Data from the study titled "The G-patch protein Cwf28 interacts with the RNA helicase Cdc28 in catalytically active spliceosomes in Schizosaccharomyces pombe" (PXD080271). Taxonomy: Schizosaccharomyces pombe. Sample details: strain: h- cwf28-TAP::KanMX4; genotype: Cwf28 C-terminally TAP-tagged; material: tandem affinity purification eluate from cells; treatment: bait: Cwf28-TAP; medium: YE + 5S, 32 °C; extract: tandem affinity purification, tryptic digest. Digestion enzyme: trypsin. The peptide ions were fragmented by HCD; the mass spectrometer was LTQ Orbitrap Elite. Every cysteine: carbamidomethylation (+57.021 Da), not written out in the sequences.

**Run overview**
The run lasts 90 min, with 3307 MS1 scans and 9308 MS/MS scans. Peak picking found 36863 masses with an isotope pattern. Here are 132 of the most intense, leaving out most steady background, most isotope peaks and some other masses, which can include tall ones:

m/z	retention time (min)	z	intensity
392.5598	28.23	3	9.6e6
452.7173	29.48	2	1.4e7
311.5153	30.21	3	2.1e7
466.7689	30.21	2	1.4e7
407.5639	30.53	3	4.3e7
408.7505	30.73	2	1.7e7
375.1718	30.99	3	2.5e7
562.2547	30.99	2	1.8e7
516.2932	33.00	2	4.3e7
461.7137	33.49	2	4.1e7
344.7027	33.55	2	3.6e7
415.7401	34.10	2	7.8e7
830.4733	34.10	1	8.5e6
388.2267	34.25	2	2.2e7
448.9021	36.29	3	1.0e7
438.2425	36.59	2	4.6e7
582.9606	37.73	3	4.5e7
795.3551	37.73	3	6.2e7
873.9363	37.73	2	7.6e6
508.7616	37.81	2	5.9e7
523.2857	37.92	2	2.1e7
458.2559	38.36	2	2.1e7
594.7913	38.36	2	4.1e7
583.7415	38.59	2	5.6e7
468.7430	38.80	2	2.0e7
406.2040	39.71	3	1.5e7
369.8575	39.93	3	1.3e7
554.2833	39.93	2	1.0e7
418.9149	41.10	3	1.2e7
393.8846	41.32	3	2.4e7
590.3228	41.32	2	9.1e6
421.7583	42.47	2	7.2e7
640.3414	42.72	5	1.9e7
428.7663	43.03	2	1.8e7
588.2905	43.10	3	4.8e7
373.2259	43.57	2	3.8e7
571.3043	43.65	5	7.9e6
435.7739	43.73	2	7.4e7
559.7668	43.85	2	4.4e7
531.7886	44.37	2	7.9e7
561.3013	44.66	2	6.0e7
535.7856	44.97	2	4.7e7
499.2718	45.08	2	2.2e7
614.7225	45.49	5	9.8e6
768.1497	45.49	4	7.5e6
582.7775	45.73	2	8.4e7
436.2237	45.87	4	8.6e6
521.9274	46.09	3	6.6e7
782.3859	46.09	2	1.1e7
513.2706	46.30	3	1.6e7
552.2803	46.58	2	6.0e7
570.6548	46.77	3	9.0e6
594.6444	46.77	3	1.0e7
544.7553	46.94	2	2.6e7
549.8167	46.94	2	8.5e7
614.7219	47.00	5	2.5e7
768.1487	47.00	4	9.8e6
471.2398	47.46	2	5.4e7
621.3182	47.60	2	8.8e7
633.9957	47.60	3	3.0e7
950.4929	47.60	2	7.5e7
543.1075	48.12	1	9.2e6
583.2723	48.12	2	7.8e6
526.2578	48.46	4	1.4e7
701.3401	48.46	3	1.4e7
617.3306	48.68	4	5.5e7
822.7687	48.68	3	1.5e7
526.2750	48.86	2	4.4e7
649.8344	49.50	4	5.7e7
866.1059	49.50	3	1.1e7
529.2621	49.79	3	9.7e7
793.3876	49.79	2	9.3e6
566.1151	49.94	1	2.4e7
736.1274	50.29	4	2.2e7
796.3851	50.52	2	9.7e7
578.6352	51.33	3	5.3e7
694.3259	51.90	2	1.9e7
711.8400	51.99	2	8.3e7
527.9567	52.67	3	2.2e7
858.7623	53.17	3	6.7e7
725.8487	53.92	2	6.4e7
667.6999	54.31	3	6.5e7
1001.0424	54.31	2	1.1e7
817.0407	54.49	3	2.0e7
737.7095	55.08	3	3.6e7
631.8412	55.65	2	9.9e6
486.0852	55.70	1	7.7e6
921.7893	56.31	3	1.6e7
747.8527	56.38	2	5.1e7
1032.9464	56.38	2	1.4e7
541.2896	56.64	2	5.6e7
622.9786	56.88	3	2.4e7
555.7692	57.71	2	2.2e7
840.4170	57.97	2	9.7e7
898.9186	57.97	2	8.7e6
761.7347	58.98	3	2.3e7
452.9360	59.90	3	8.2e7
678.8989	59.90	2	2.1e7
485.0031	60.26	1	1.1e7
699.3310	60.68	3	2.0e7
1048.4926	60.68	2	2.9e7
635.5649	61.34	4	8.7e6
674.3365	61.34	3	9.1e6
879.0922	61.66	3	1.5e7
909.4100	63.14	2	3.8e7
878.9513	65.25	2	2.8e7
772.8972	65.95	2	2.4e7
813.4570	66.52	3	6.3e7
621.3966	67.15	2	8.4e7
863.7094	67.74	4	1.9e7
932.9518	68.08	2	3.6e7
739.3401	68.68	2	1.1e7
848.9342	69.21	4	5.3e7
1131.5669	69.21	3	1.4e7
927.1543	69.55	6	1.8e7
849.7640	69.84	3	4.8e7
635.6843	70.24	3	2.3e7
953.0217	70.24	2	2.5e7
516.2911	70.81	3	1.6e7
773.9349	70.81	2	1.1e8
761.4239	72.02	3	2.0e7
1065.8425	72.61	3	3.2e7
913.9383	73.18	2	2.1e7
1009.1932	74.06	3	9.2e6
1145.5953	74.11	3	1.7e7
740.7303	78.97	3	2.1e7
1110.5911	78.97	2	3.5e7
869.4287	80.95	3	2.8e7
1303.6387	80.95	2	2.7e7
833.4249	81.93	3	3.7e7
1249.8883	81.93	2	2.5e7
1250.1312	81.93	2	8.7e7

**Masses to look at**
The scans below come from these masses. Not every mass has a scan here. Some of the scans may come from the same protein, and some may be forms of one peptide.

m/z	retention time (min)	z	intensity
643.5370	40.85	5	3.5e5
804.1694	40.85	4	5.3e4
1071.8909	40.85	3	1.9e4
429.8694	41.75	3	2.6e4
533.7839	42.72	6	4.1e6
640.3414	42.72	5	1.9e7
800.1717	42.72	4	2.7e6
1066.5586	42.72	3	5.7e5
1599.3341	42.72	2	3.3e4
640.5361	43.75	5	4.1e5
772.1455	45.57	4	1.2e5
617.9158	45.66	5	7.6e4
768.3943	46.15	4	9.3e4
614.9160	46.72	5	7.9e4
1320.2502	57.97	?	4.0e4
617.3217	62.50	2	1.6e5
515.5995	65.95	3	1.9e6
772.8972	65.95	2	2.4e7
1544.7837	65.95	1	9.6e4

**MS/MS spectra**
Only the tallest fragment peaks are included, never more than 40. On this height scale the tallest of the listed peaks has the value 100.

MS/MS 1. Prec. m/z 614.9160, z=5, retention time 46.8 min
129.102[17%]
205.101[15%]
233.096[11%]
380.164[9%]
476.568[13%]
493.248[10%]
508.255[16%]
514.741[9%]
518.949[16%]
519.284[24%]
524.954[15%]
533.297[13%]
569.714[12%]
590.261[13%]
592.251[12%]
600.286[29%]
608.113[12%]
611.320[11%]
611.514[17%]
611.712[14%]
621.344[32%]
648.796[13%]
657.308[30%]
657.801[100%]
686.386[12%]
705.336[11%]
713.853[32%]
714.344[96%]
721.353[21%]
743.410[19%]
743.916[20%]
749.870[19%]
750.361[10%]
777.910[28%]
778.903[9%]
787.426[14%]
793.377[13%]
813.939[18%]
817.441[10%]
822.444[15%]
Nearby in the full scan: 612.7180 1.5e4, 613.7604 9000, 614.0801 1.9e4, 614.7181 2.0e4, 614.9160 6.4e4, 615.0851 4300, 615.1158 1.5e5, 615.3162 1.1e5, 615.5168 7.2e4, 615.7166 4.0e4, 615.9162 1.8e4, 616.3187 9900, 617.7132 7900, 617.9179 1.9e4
Interpreted peaks: 600.286: y10++, 657.801: y11++, 714.344: y12++, 476.568: y12+++, 749.870: y13++, 793.377: y14++, 508.255: b4+, 621.344: b5+, 686.386: b12++, 743.410: b13++, 524.954: b14+++, 822.444: b15++, 129.102: y1-H2O+, 648.796: y11-H2O++, 705.336: y12-H2O++, 813.939: b15-NH3++, 611.320: precursor-H2O^5, 611.514: precursor-NH3^5, 205.101: int. TM-CO, 233.096: int. TM, 380.164: int. TMF, 493.248: int. TMFL, 611.712: precursor-NH3^5 13C, 743.916: b13++ 13C
Sequence: KTMFLPVKPLESNSALN[Deamidated]SQNEHTEVQK [toss-up, 55%] or KTMFLPVKPLESNSALNSQNEHTEVQ[Deamidated]K [long shot, 10%] or KTMFLPVKPLESNSALNSQ[Deamidated]NEHTEVQK [long shot, 10%] or KTMFLPVKPLESNSALNSQN[Deamidated]EHTEVQK [long shot, 10%]
Localization is not certain.

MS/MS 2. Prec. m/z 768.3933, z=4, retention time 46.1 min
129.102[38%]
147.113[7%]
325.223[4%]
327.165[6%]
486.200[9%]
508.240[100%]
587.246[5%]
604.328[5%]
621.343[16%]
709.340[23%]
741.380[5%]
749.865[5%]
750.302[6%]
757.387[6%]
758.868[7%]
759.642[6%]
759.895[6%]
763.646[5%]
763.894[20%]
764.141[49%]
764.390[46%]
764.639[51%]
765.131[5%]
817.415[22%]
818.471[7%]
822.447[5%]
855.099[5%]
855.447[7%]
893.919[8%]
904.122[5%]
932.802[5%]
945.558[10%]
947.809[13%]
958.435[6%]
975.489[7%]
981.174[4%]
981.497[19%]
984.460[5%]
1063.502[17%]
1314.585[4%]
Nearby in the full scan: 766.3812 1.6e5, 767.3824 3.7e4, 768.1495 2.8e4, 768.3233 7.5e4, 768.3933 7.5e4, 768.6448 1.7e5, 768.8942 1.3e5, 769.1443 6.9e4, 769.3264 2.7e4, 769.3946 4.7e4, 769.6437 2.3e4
Interpreted peaks: 147.113: y1+, 604.328: y5+, 741.380: y6+, 984.460: y8+, 1314.585: y11+, 749.865: y13++, 893.919: y16++, 958.435: y17++, 1063.502: y19++, 709.340: y19+++, 817.415: y22+++, 855.099: y23+++, 904.122: y24+++, 947.809: y25+++, 981.497: y26+++, 621.343: b5+, 945.558: b8+, 822.447: b15++, 932.802: b25+++, 975.489: b26+++, 129.102: y1-H2O+, 763.894: precursor-H2O++++, 764.141: precursor-NH3++++, 325.223: int. PVK, 764.390: precursor-NH3++++ 13C, 764.639: precursor-NH3++++ 13C2
Sequence: KTMFLPVKPLESNSALNSQ[Deamidated]NEHTEVQK [toss-up, 40%] or KTMFLPVKPLESNSALN[Deamidated]SQNEHTEVQK [toss-up, 40%] or KTMFLPVKPLESNSALNSQN[Deamidated]EHTEVQK [long shot, 15%]
Localization is not certain.

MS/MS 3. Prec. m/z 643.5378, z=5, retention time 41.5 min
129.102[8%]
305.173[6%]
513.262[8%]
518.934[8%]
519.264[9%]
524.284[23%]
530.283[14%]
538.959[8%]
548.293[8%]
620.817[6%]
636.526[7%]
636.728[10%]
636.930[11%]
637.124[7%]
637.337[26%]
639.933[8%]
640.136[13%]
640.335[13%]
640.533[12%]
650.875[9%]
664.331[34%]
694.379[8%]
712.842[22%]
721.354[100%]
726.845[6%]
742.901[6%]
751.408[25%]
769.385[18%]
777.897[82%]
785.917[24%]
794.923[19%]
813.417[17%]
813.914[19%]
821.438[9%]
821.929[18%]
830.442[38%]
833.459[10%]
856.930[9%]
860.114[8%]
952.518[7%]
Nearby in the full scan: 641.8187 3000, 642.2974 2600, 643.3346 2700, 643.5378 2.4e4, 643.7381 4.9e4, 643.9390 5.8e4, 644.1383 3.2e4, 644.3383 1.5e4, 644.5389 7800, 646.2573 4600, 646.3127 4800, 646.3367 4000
Interpreted peaks: 620.817: y10++, 664.331: y11++, 721.354: y12++, 777.897: y13++, 518.934: y13+++, 813.417: y14++, 856.930: y15++, 637.337: b5+, 833.459: b7+, 650.875: b11++, 694.379: b12++, 751.408: b13++, 794.923: b14++, 530.283: b14+++, 830.442: b15++, 129.102: y1-H2O+, 712.842: y12-NH3++, 769.385: y13-NH3++, 785.917: b14-H2O++, 821.438: b15-H2O++, 821.929: b15-NH3++, 639.933: precursor-H2O^5, 640.136: precursor-NH3^5, 519.264: y13+++ 13C, 640.335: precursor-NH3^5 13C, 640.533: precursor-NH3^5 13C2, 813.914: y14++ 13C
Sequence: KTM[Oxidation]FLPVKPLESNSALNSQNEHTEVQKK [very likely, 90%]

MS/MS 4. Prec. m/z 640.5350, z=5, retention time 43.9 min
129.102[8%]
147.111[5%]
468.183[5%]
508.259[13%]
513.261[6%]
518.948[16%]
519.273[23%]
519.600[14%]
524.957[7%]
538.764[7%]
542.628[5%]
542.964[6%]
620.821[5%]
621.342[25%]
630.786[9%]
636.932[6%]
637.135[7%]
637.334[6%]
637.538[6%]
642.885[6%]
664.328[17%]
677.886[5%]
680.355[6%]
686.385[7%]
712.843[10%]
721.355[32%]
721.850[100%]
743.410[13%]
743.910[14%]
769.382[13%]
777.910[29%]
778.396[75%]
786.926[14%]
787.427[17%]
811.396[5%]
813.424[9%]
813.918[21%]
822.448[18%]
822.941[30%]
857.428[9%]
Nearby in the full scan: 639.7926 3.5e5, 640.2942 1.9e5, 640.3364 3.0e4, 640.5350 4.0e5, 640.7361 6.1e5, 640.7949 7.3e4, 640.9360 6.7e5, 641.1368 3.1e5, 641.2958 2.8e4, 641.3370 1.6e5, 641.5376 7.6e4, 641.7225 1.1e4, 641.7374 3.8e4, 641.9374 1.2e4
Interpreted peaks: 147.111: y1+, 620.821: y10++, 664.328: y11++, 721.850: y12++, 778.396: y13++, 813.918: y14++, 857.428: y15++, 508.259: b4+, 621.342: b5+, 642.885: b11++, 686.385: b12++, 743.410: b13++, 786.926: b14++, 524.957: b14+++, 822.448: b15++, 129.102: y1-H2O+, 712.843: y12-H2O++, 769.382: y13-H2O++, 677.886: b12-NH3++, 777.910: b14-H2O++, 813.424: b15-H2O++, 636.932: precursor-H2O^5, 637.135: precursor-NH3^5, 637.334: precursor-NH3^5 13C, 637.538: precursor-NH3^5 13C2, 743.910: b13++ 13C, 787.427: b14++ 13C
Sequence: KTMFLPVKPLESNSALN[Deamidated]SQNEHTEVQKK [toss-up, 45%] or KTMFLPVKPLESNSALNSQ[Deamidated]NEHTEVQKK [long shot, 10%] or KTMFLPVKPLESNSALNSQNEHTEVQ[Deamidated]KK [long shot, 5%] or KTMFLPVKPLESNSALNSQN[Deamidated]EHTEVQKK [long shot, 5%]
Localization is not certain.

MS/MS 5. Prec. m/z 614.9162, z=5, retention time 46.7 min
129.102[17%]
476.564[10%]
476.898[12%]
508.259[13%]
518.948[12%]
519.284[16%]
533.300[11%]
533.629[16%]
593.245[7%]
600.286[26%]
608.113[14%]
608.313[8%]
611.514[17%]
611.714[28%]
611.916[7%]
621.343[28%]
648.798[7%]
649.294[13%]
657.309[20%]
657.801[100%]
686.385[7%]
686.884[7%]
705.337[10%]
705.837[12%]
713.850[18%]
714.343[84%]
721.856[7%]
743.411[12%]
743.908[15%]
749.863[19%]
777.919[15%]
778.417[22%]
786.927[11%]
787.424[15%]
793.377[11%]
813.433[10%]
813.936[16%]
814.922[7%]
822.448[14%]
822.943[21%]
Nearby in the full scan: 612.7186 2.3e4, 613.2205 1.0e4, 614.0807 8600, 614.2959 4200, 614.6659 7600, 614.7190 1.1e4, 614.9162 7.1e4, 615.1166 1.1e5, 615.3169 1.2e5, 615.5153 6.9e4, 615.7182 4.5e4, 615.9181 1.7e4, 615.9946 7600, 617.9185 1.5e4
Interpreted peaks: 600.286: y10++, 657.801: y11++, 714.343: y12++, 476.564: y12+++, 749.863: y13++, 793.377: y14++, 508.259: b4+, 621.343: b5+, 686.385: b12++, 743.411: b13++, 786.927: b14++, 822.448: b15++, 129.102: y1-H2O+, 648.798: y11-H2O++, 705.337: y12-H2O++, 777.919: b14-H2O++, 778.417: b14-NH3++, 813.433: b15-H2O++, 813.936: b15-NH3++, 611.514: precursor-NH3^5, 476.898: y12+++ 13C, 611.714: precursor-NH3^5 13C, 611.916: precursor-NH3^5 13C2, 686.884: b12++ 13C, 705.837: y12-H2O++ 13C, 743.908: b13++ 13C, 787.424: b14++ 13C, 822.943: b15++ 13C
Sequence: KTMFLPVKPLESNSALN[Deamidated]SQNEHTEVQK [toss-up, 55%] or KTMFLPVKPLESNSALNSQNEHTEVQ[Deamidated]K [long shot, 10%] or KTMFLPVKPLESNSALNSQ[Deamidated]NEHTEVQK [long shot, 10%] or KTMFLPVKPLESNSALNSQN[Deamidated]EHTEVQK [long shot, 5%]
Localization is not certain.

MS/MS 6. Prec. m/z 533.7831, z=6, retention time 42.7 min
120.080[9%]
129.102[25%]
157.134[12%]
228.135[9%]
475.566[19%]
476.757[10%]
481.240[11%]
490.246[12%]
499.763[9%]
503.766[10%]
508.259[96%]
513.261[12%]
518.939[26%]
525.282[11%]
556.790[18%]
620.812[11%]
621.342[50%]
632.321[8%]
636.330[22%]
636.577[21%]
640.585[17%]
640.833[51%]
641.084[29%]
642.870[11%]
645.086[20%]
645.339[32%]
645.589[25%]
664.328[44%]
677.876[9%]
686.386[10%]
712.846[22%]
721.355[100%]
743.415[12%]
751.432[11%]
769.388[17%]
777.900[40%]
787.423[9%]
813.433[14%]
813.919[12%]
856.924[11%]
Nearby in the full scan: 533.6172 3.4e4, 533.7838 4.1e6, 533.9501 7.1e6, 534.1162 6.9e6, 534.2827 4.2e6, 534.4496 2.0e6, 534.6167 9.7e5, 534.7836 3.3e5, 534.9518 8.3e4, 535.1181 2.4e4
Compared with scan 3, the neutral mass is about 16.00 Da lighter. The peaks in common include scan 3's y10++, y11++, y12++, y13++, y13+++ and y15++. Moved by the same mass, divided by the ion's charge: scan 3's b5+ to 621.342, b11++ to 642.870, b12++ to 686.386, b13++ to 743.415.
Interpreted peaks: 499.763: y8++, 556.790: y9++, 620.812: y10++, 664.328: y11++, 721.355: y12++, 481.240: y12+++, 777.900: y13++, 518.939: y13+++, 856.924: y15++, 508.259: b4+, 621.342: b5+, 642.870: b11++, 686.386: b12++, 743.415: b13++, 129.102: y1-H2O+, 712.846: y12-NH3++, 769.388: y13-NH3++, 490.246: b4-H2O+, 677.876: b12-NH3++, 813.433: b15-H2O++, 813.919: b15-NH3++, 228.135: int. LN, 120.080: Imm-F
Sequence: KTMFLPVKPLESNSALNSQNEHTEVQKK [very likely, 90%]

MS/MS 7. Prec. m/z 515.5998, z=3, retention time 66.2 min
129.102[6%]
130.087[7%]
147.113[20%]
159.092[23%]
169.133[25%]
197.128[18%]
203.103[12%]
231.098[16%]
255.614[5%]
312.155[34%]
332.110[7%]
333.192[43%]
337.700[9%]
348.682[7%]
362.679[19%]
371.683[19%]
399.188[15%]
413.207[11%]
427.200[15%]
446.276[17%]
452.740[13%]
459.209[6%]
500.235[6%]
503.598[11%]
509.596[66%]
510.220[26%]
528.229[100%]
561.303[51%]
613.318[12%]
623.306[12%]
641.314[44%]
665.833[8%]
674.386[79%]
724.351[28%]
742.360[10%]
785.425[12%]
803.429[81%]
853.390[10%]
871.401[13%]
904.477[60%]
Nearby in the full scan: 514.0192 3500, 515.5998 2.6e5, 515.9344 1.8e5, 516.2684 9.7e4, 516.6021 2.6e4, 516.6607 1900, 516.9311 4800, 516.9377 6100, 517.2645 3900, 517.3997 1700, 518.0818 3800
Interpreted peaks: 147.113: y1+, 333.192: y2+, 446.276: y3+, 561.303: y4+, 674.386: y5+, 337.700: y5++, 803.429: y6+, 904.477: y7+, 452.740: y7++, 197.128: b2+, 312.155: b3+, 399.188: b4+, 528.229: b5+, 641.314: b6+, 742.360: b7+, 871.401: b8+, 129.102: y1-H2O+, 130.087: y1-NH3+, 785.425: y6-H2O+, 665.833: y11-H2O++, 510.220: b5-H2O+, 623.306: b6-H2O+, 724.351: b7-H2O+, 853.390: b8-H2O+, 169.133: a2+, 500.235: a5+, 613.318: a6+, 509.596: precursor-H2O+++, 203.103: int. TE-CO, 231.098: int. TE, 332.110: int. DSE, 459.209: int. TELD, 159.092: Imm-W
Sequence: PVDSELTELDIWK [near certain, 99%]

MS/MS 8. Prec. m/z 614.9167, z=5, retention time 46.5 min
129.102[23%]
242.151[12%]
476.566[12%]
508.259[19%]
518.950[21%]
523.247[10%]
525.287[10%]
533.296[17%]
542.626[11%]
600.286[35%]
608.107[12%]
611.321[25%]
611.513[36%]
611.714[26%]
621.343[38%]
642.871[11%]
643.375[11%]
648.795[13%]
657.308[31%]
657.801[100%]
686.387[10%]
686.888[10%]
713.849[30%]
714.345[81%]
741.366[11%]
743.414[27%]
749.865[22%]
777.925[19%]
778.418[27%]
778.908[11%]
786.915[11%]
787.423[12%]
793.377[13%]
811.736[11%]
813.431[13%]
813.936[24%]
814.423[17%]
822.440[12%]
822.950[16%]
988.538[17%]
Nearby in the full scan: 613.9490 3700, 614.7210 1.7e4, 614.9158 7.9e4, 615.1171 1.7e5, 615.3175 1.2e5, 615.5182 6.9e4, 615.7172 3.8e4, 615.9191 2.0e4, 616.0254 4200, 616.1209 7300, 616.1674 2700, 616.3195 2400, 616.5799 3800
Compared with scan 6, the neutral mass is about 127.11 Da lighter. Recurring here: scan 6's b4+, b5+, b11++, b12++ and b13++. Shifted by that mass, divided by the ion's charge: that scan's y12++ to 657.801 (y11++ here), y13++ to 714.345 (y12++ here), y13+++ to 476.566 (y12+++ here), y15++ to 793.377 (y14++ here).
Interpreted peaks: 600.286: y10++, 657.801: y11++, 714.345: y12++, 476.566: y12+++, 749.865: y13++, 793.377: y14++, 508.259: b4+, 621.343: b5+, 642.871: b11++, 686.387: b12++, 743.414: b13++, 786.915: b14++, 822.440: b15++, 129.102: y1-H2O+, 648.795: y11-H2O++, 777.925: b14-H2O++, 778.418: b14-NH3++, 813.431: b15-H2O++, 813.936: b15-NH3++, 611.321: precursor-H2O^5, 611.513: precursor-NH3^5, 611.714: precursor-NH3^5 13C, 643.375: b11++ 13C, 686.888: b12++ 13C, 787.423: b14++ 13C
Sequence: KTMFLPVKPLESNSALN[Deamidated]SQNEHTEVQK [toss-up, 60%] or KTMFLPVKPLESNSALNSQNEHTEVQ[Deamidated]K [long shot, 10%] or KTMFLPVKPLESNSALNSQ[Deamidated]NEHTEVQK [long shot, 5%] or KTMFLPVKPLESNSALNSQN[Deamidated]EHTEVQK [long shot, 5%]
Localization is not certain.

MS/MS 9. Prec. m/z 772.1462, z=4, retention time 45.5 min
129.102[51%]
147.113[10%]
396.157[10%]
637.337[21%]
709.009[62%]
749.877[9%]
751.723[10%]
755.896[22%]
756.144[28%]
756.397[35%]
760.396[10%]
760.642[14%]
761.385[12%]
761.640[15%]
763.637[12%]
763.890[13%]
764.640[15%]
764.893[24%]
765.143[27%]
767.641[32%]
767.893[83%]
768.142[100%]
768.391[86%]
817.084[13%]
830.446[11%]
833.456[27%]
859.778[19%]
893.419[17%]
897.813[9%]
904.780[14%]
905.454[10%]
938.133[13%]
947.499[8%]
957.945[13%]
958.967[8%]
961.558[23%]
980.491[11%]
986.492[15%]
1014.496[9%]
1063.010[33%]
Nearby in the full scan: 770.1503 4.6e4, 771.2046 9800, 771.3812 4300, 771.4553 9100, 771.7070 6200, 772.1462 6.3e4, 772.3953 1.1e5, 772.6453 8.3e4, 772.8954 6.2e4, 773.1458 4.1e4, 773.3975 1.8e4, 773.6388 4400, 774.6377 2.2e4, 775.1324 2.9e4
Compared with scan 3, the neutral mass is about 128.10 Da lighter. The peaks in common include scan 3's b5+, b7+ and b15++.
Interpreted peaks: 147.113: y1+, 893.419: y16++, 957.945: y17++, 1014.496: y18++, 1063.010: y19++, 709.009: y19+++, 817.084: y22+++, 986.492: y26+++, 637.337: b5+, 833.456: b7+, 961.558: b8+, 830.446: b15++, 904.780: b24+++, 980.491: b26+++, 129.102: y1-H2O+, 756.144: precursor-CH4SO++++, 767.641: precursor-H2O++++, 767.893: precursor-NH3++++, 396.157: int. TM[Oxidation]F, 756.397: precursor-CH4SO++++ 13C, 768.142: precursor-NH3++++ 13C, 768.391: precursor-NH3++++ 13C2
Sequence: KTM[Oxidation]FLPVKPLESNSALNSQNEHTEVQK [very likely, 90%]

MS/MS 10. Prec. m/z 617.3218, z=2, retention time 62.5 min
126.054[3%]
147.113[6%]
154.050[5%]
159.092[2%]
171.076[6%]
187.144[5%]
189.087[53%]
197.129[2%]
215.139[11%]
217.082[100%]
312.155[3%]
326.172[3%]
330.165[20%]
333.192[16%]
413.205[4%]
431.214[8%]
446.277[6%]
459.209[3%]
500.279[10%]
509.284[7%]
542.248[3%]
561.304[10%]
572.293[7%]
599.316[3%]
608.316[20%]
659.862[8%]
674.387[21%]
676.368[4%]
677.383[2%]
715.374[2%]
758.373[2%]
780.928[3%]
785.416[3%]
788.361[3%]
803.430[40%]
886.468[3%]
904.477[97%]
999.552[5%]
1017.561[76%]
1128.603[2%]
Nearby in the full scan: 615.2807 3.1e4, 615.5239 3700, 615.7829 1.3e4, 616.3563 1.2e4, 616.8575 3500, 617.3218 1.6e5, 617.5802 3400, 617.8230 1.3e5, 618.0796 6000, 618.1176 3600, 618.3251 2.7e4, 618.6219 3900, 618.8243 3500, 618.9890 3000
Relative to scan 7, the neutral mass is about 311.15 Da lighter. The peaks in common include that scan's y1+, y2+, y3+, y4+, y5+, y6+ and y7+. Moved by the same mass: scan 7's b5+ to 217.082 (b2+ here), b6+ to 330.165 (b3+ here), b7+ to 431.214 (b4+ here).
Interpreted peaks: 147.113: y1+, 333.192: y2+, 446.277: y3+, 561.304: y4+, 674.387: y5+, 803.430: y6+, 904.477: y7+, 1017.561: y8+, 509.284: y8++, 217.082: b2+, 330.165: b3+, 431.214: b4+, 788.361: b7+, 785.416: y6-H2O+, 886.468: y7-H2O+, 999.552: y8-H2O+, 500.279: y8-H2O++, 1128.603: y9-H2O+, 312.155: b3-H2O+, 413.205: b4-H2O+, 542.248: b5-H2O+, 189.087: a2+, 608.316: precursor-H2O++, 187.144: int. LT-CO, 197.129: int. LT-H2O, 215.139: int. LT, 459.209: int. TELD, 159.092: Imm-W
Sequence: SELTELDIWK [near certain, 99%]

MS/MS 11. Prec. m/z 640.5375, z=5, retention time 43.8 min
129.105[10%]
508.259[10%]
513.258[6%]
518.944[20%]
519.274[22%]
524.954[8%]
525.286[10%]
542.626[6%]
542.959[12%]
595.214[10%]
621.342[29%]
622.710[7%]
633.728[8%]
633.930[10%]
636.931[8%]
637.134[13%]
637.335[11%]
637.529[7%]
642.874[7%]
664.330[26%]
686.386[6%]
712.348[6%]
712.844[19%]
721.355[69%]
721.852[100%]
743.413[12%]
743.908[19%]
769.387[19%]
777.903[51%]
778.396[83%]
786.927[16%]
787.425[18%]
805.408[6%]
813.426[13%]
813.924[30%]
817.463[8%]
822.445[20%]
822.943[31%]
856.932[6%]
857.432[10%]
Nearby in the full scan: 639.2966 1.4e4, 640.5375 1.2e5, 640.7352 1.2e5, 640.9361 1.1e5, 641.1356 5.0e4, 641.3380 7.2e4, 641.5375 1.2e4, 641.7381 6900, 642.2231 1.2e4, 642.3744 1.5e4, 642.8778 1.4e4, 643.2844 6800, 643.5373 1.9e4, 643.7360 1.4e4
Interpreted peaks: 664.330: y11++, 721.355: y12++, 777.903: y13++, 813.426: y14++, 856.932: y15++, 508.259: b4+, 621.342: b5+, 817.463: b7+, 642.874: b11++, 686.386: b12++, 743.413: b13++, 786.927: b14++, 524.954: b14+++, 822.445: b15++, 712.348: y12-H2O++, 712.844: y12-NH3++, 769.387: y13-NH3++, 813.924: b15-NH3++, 636.931: precursor-NH3^5, 525.286: b14+++ 13C, 637.134: precursor-NH3^5 13C, 637.335: precursor-NH3^5 13C2, 637.529: precursor-NH3^5 13C3, 721.852: y12++ 13C, 743.908: b13++ 13C, 787.425: b14++ 13C, 822.943: b15++ 13C, 857.432: y15++ 13C
Sequence: KTMFLPVKPLESNSALNSQNEHTEVQKK via the M+1 peak [very likely, 85%]

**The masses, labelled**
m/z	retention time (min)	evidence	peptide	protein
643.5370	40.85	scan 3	KTM[Oxidation]FLPVKPLESNSALNSQNEHTEVQKK	cwf28
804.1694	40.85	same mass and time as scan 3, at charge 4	KTM[Oxidation]FLPVKPLESNSALNSQNEHTEVQKK	cwf28
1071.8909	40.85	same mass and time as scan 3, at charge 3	KTM[Oxidation]FLPVKPLESNSALNSQNEHTEVQKK	cwf28
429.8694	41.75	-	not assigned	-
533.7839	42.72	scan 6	KTMFLPVKPLESNSALNSQNEHTEVQKK	cwf28
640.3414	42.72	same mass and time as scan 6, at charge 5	KTMFLPVKPLESNSALNSQNEHTEVQKK	cwf28
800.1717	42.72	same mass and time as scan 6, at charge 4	KTMFLPVKPLESNSALNSQNEHTEVQKK	cwf28
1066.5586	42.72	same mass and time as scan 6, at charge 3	KTMFLPVKPLESNSALNSQNEHTEVQKK	cwf28
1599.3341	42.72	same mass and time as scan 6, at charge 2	KTMFLPVKPLESNSALNSQNEHTEVQKK	cwf28
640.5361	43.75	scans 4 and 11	KTMFLPVKPLESNSALNSQNEHTEVQKK via the M+1 peak	cwf28
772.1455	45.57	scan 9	KTM[Oxidation]FLPVKPLESNSALNSQNEHTEVQK	cwf28
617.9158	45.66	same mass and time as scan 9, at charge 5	KTM[Oxidation]FLPVKPLESNSALNSQNEHTEVQK	cwf28
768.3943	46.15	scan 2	KTMFLPVKPLESNSALNSQ[Deamidated]NEHTEVQK (site uncertain)	cwf28
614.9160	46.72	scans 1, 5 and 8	KTMFLPVKPLESNSALN[Deamidated]SQNEHTEVQK (site uncertain)	cwf28
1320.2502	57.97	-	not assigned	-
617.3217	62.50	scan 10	SELTELDIWK	cwf28
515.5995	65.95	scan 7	PVDSELTELDIWK	cwf28
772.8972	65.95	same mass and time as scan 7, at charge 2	PVDSELTELDIWK	cwf28
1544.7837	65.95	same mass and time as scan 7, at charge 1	PVDSELTELDIWK	cwf28

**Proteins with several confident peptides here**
- Scans 1, 2, 3, 5, 6, 7, 8, 9, 10 and 11: 4 peptides of Pre-mRNA-splicing factor cwf28 (cwf28, O43031). These scans cover residues 231-243 and 247-274 of its 381 residues. Scan 4 may belong here too.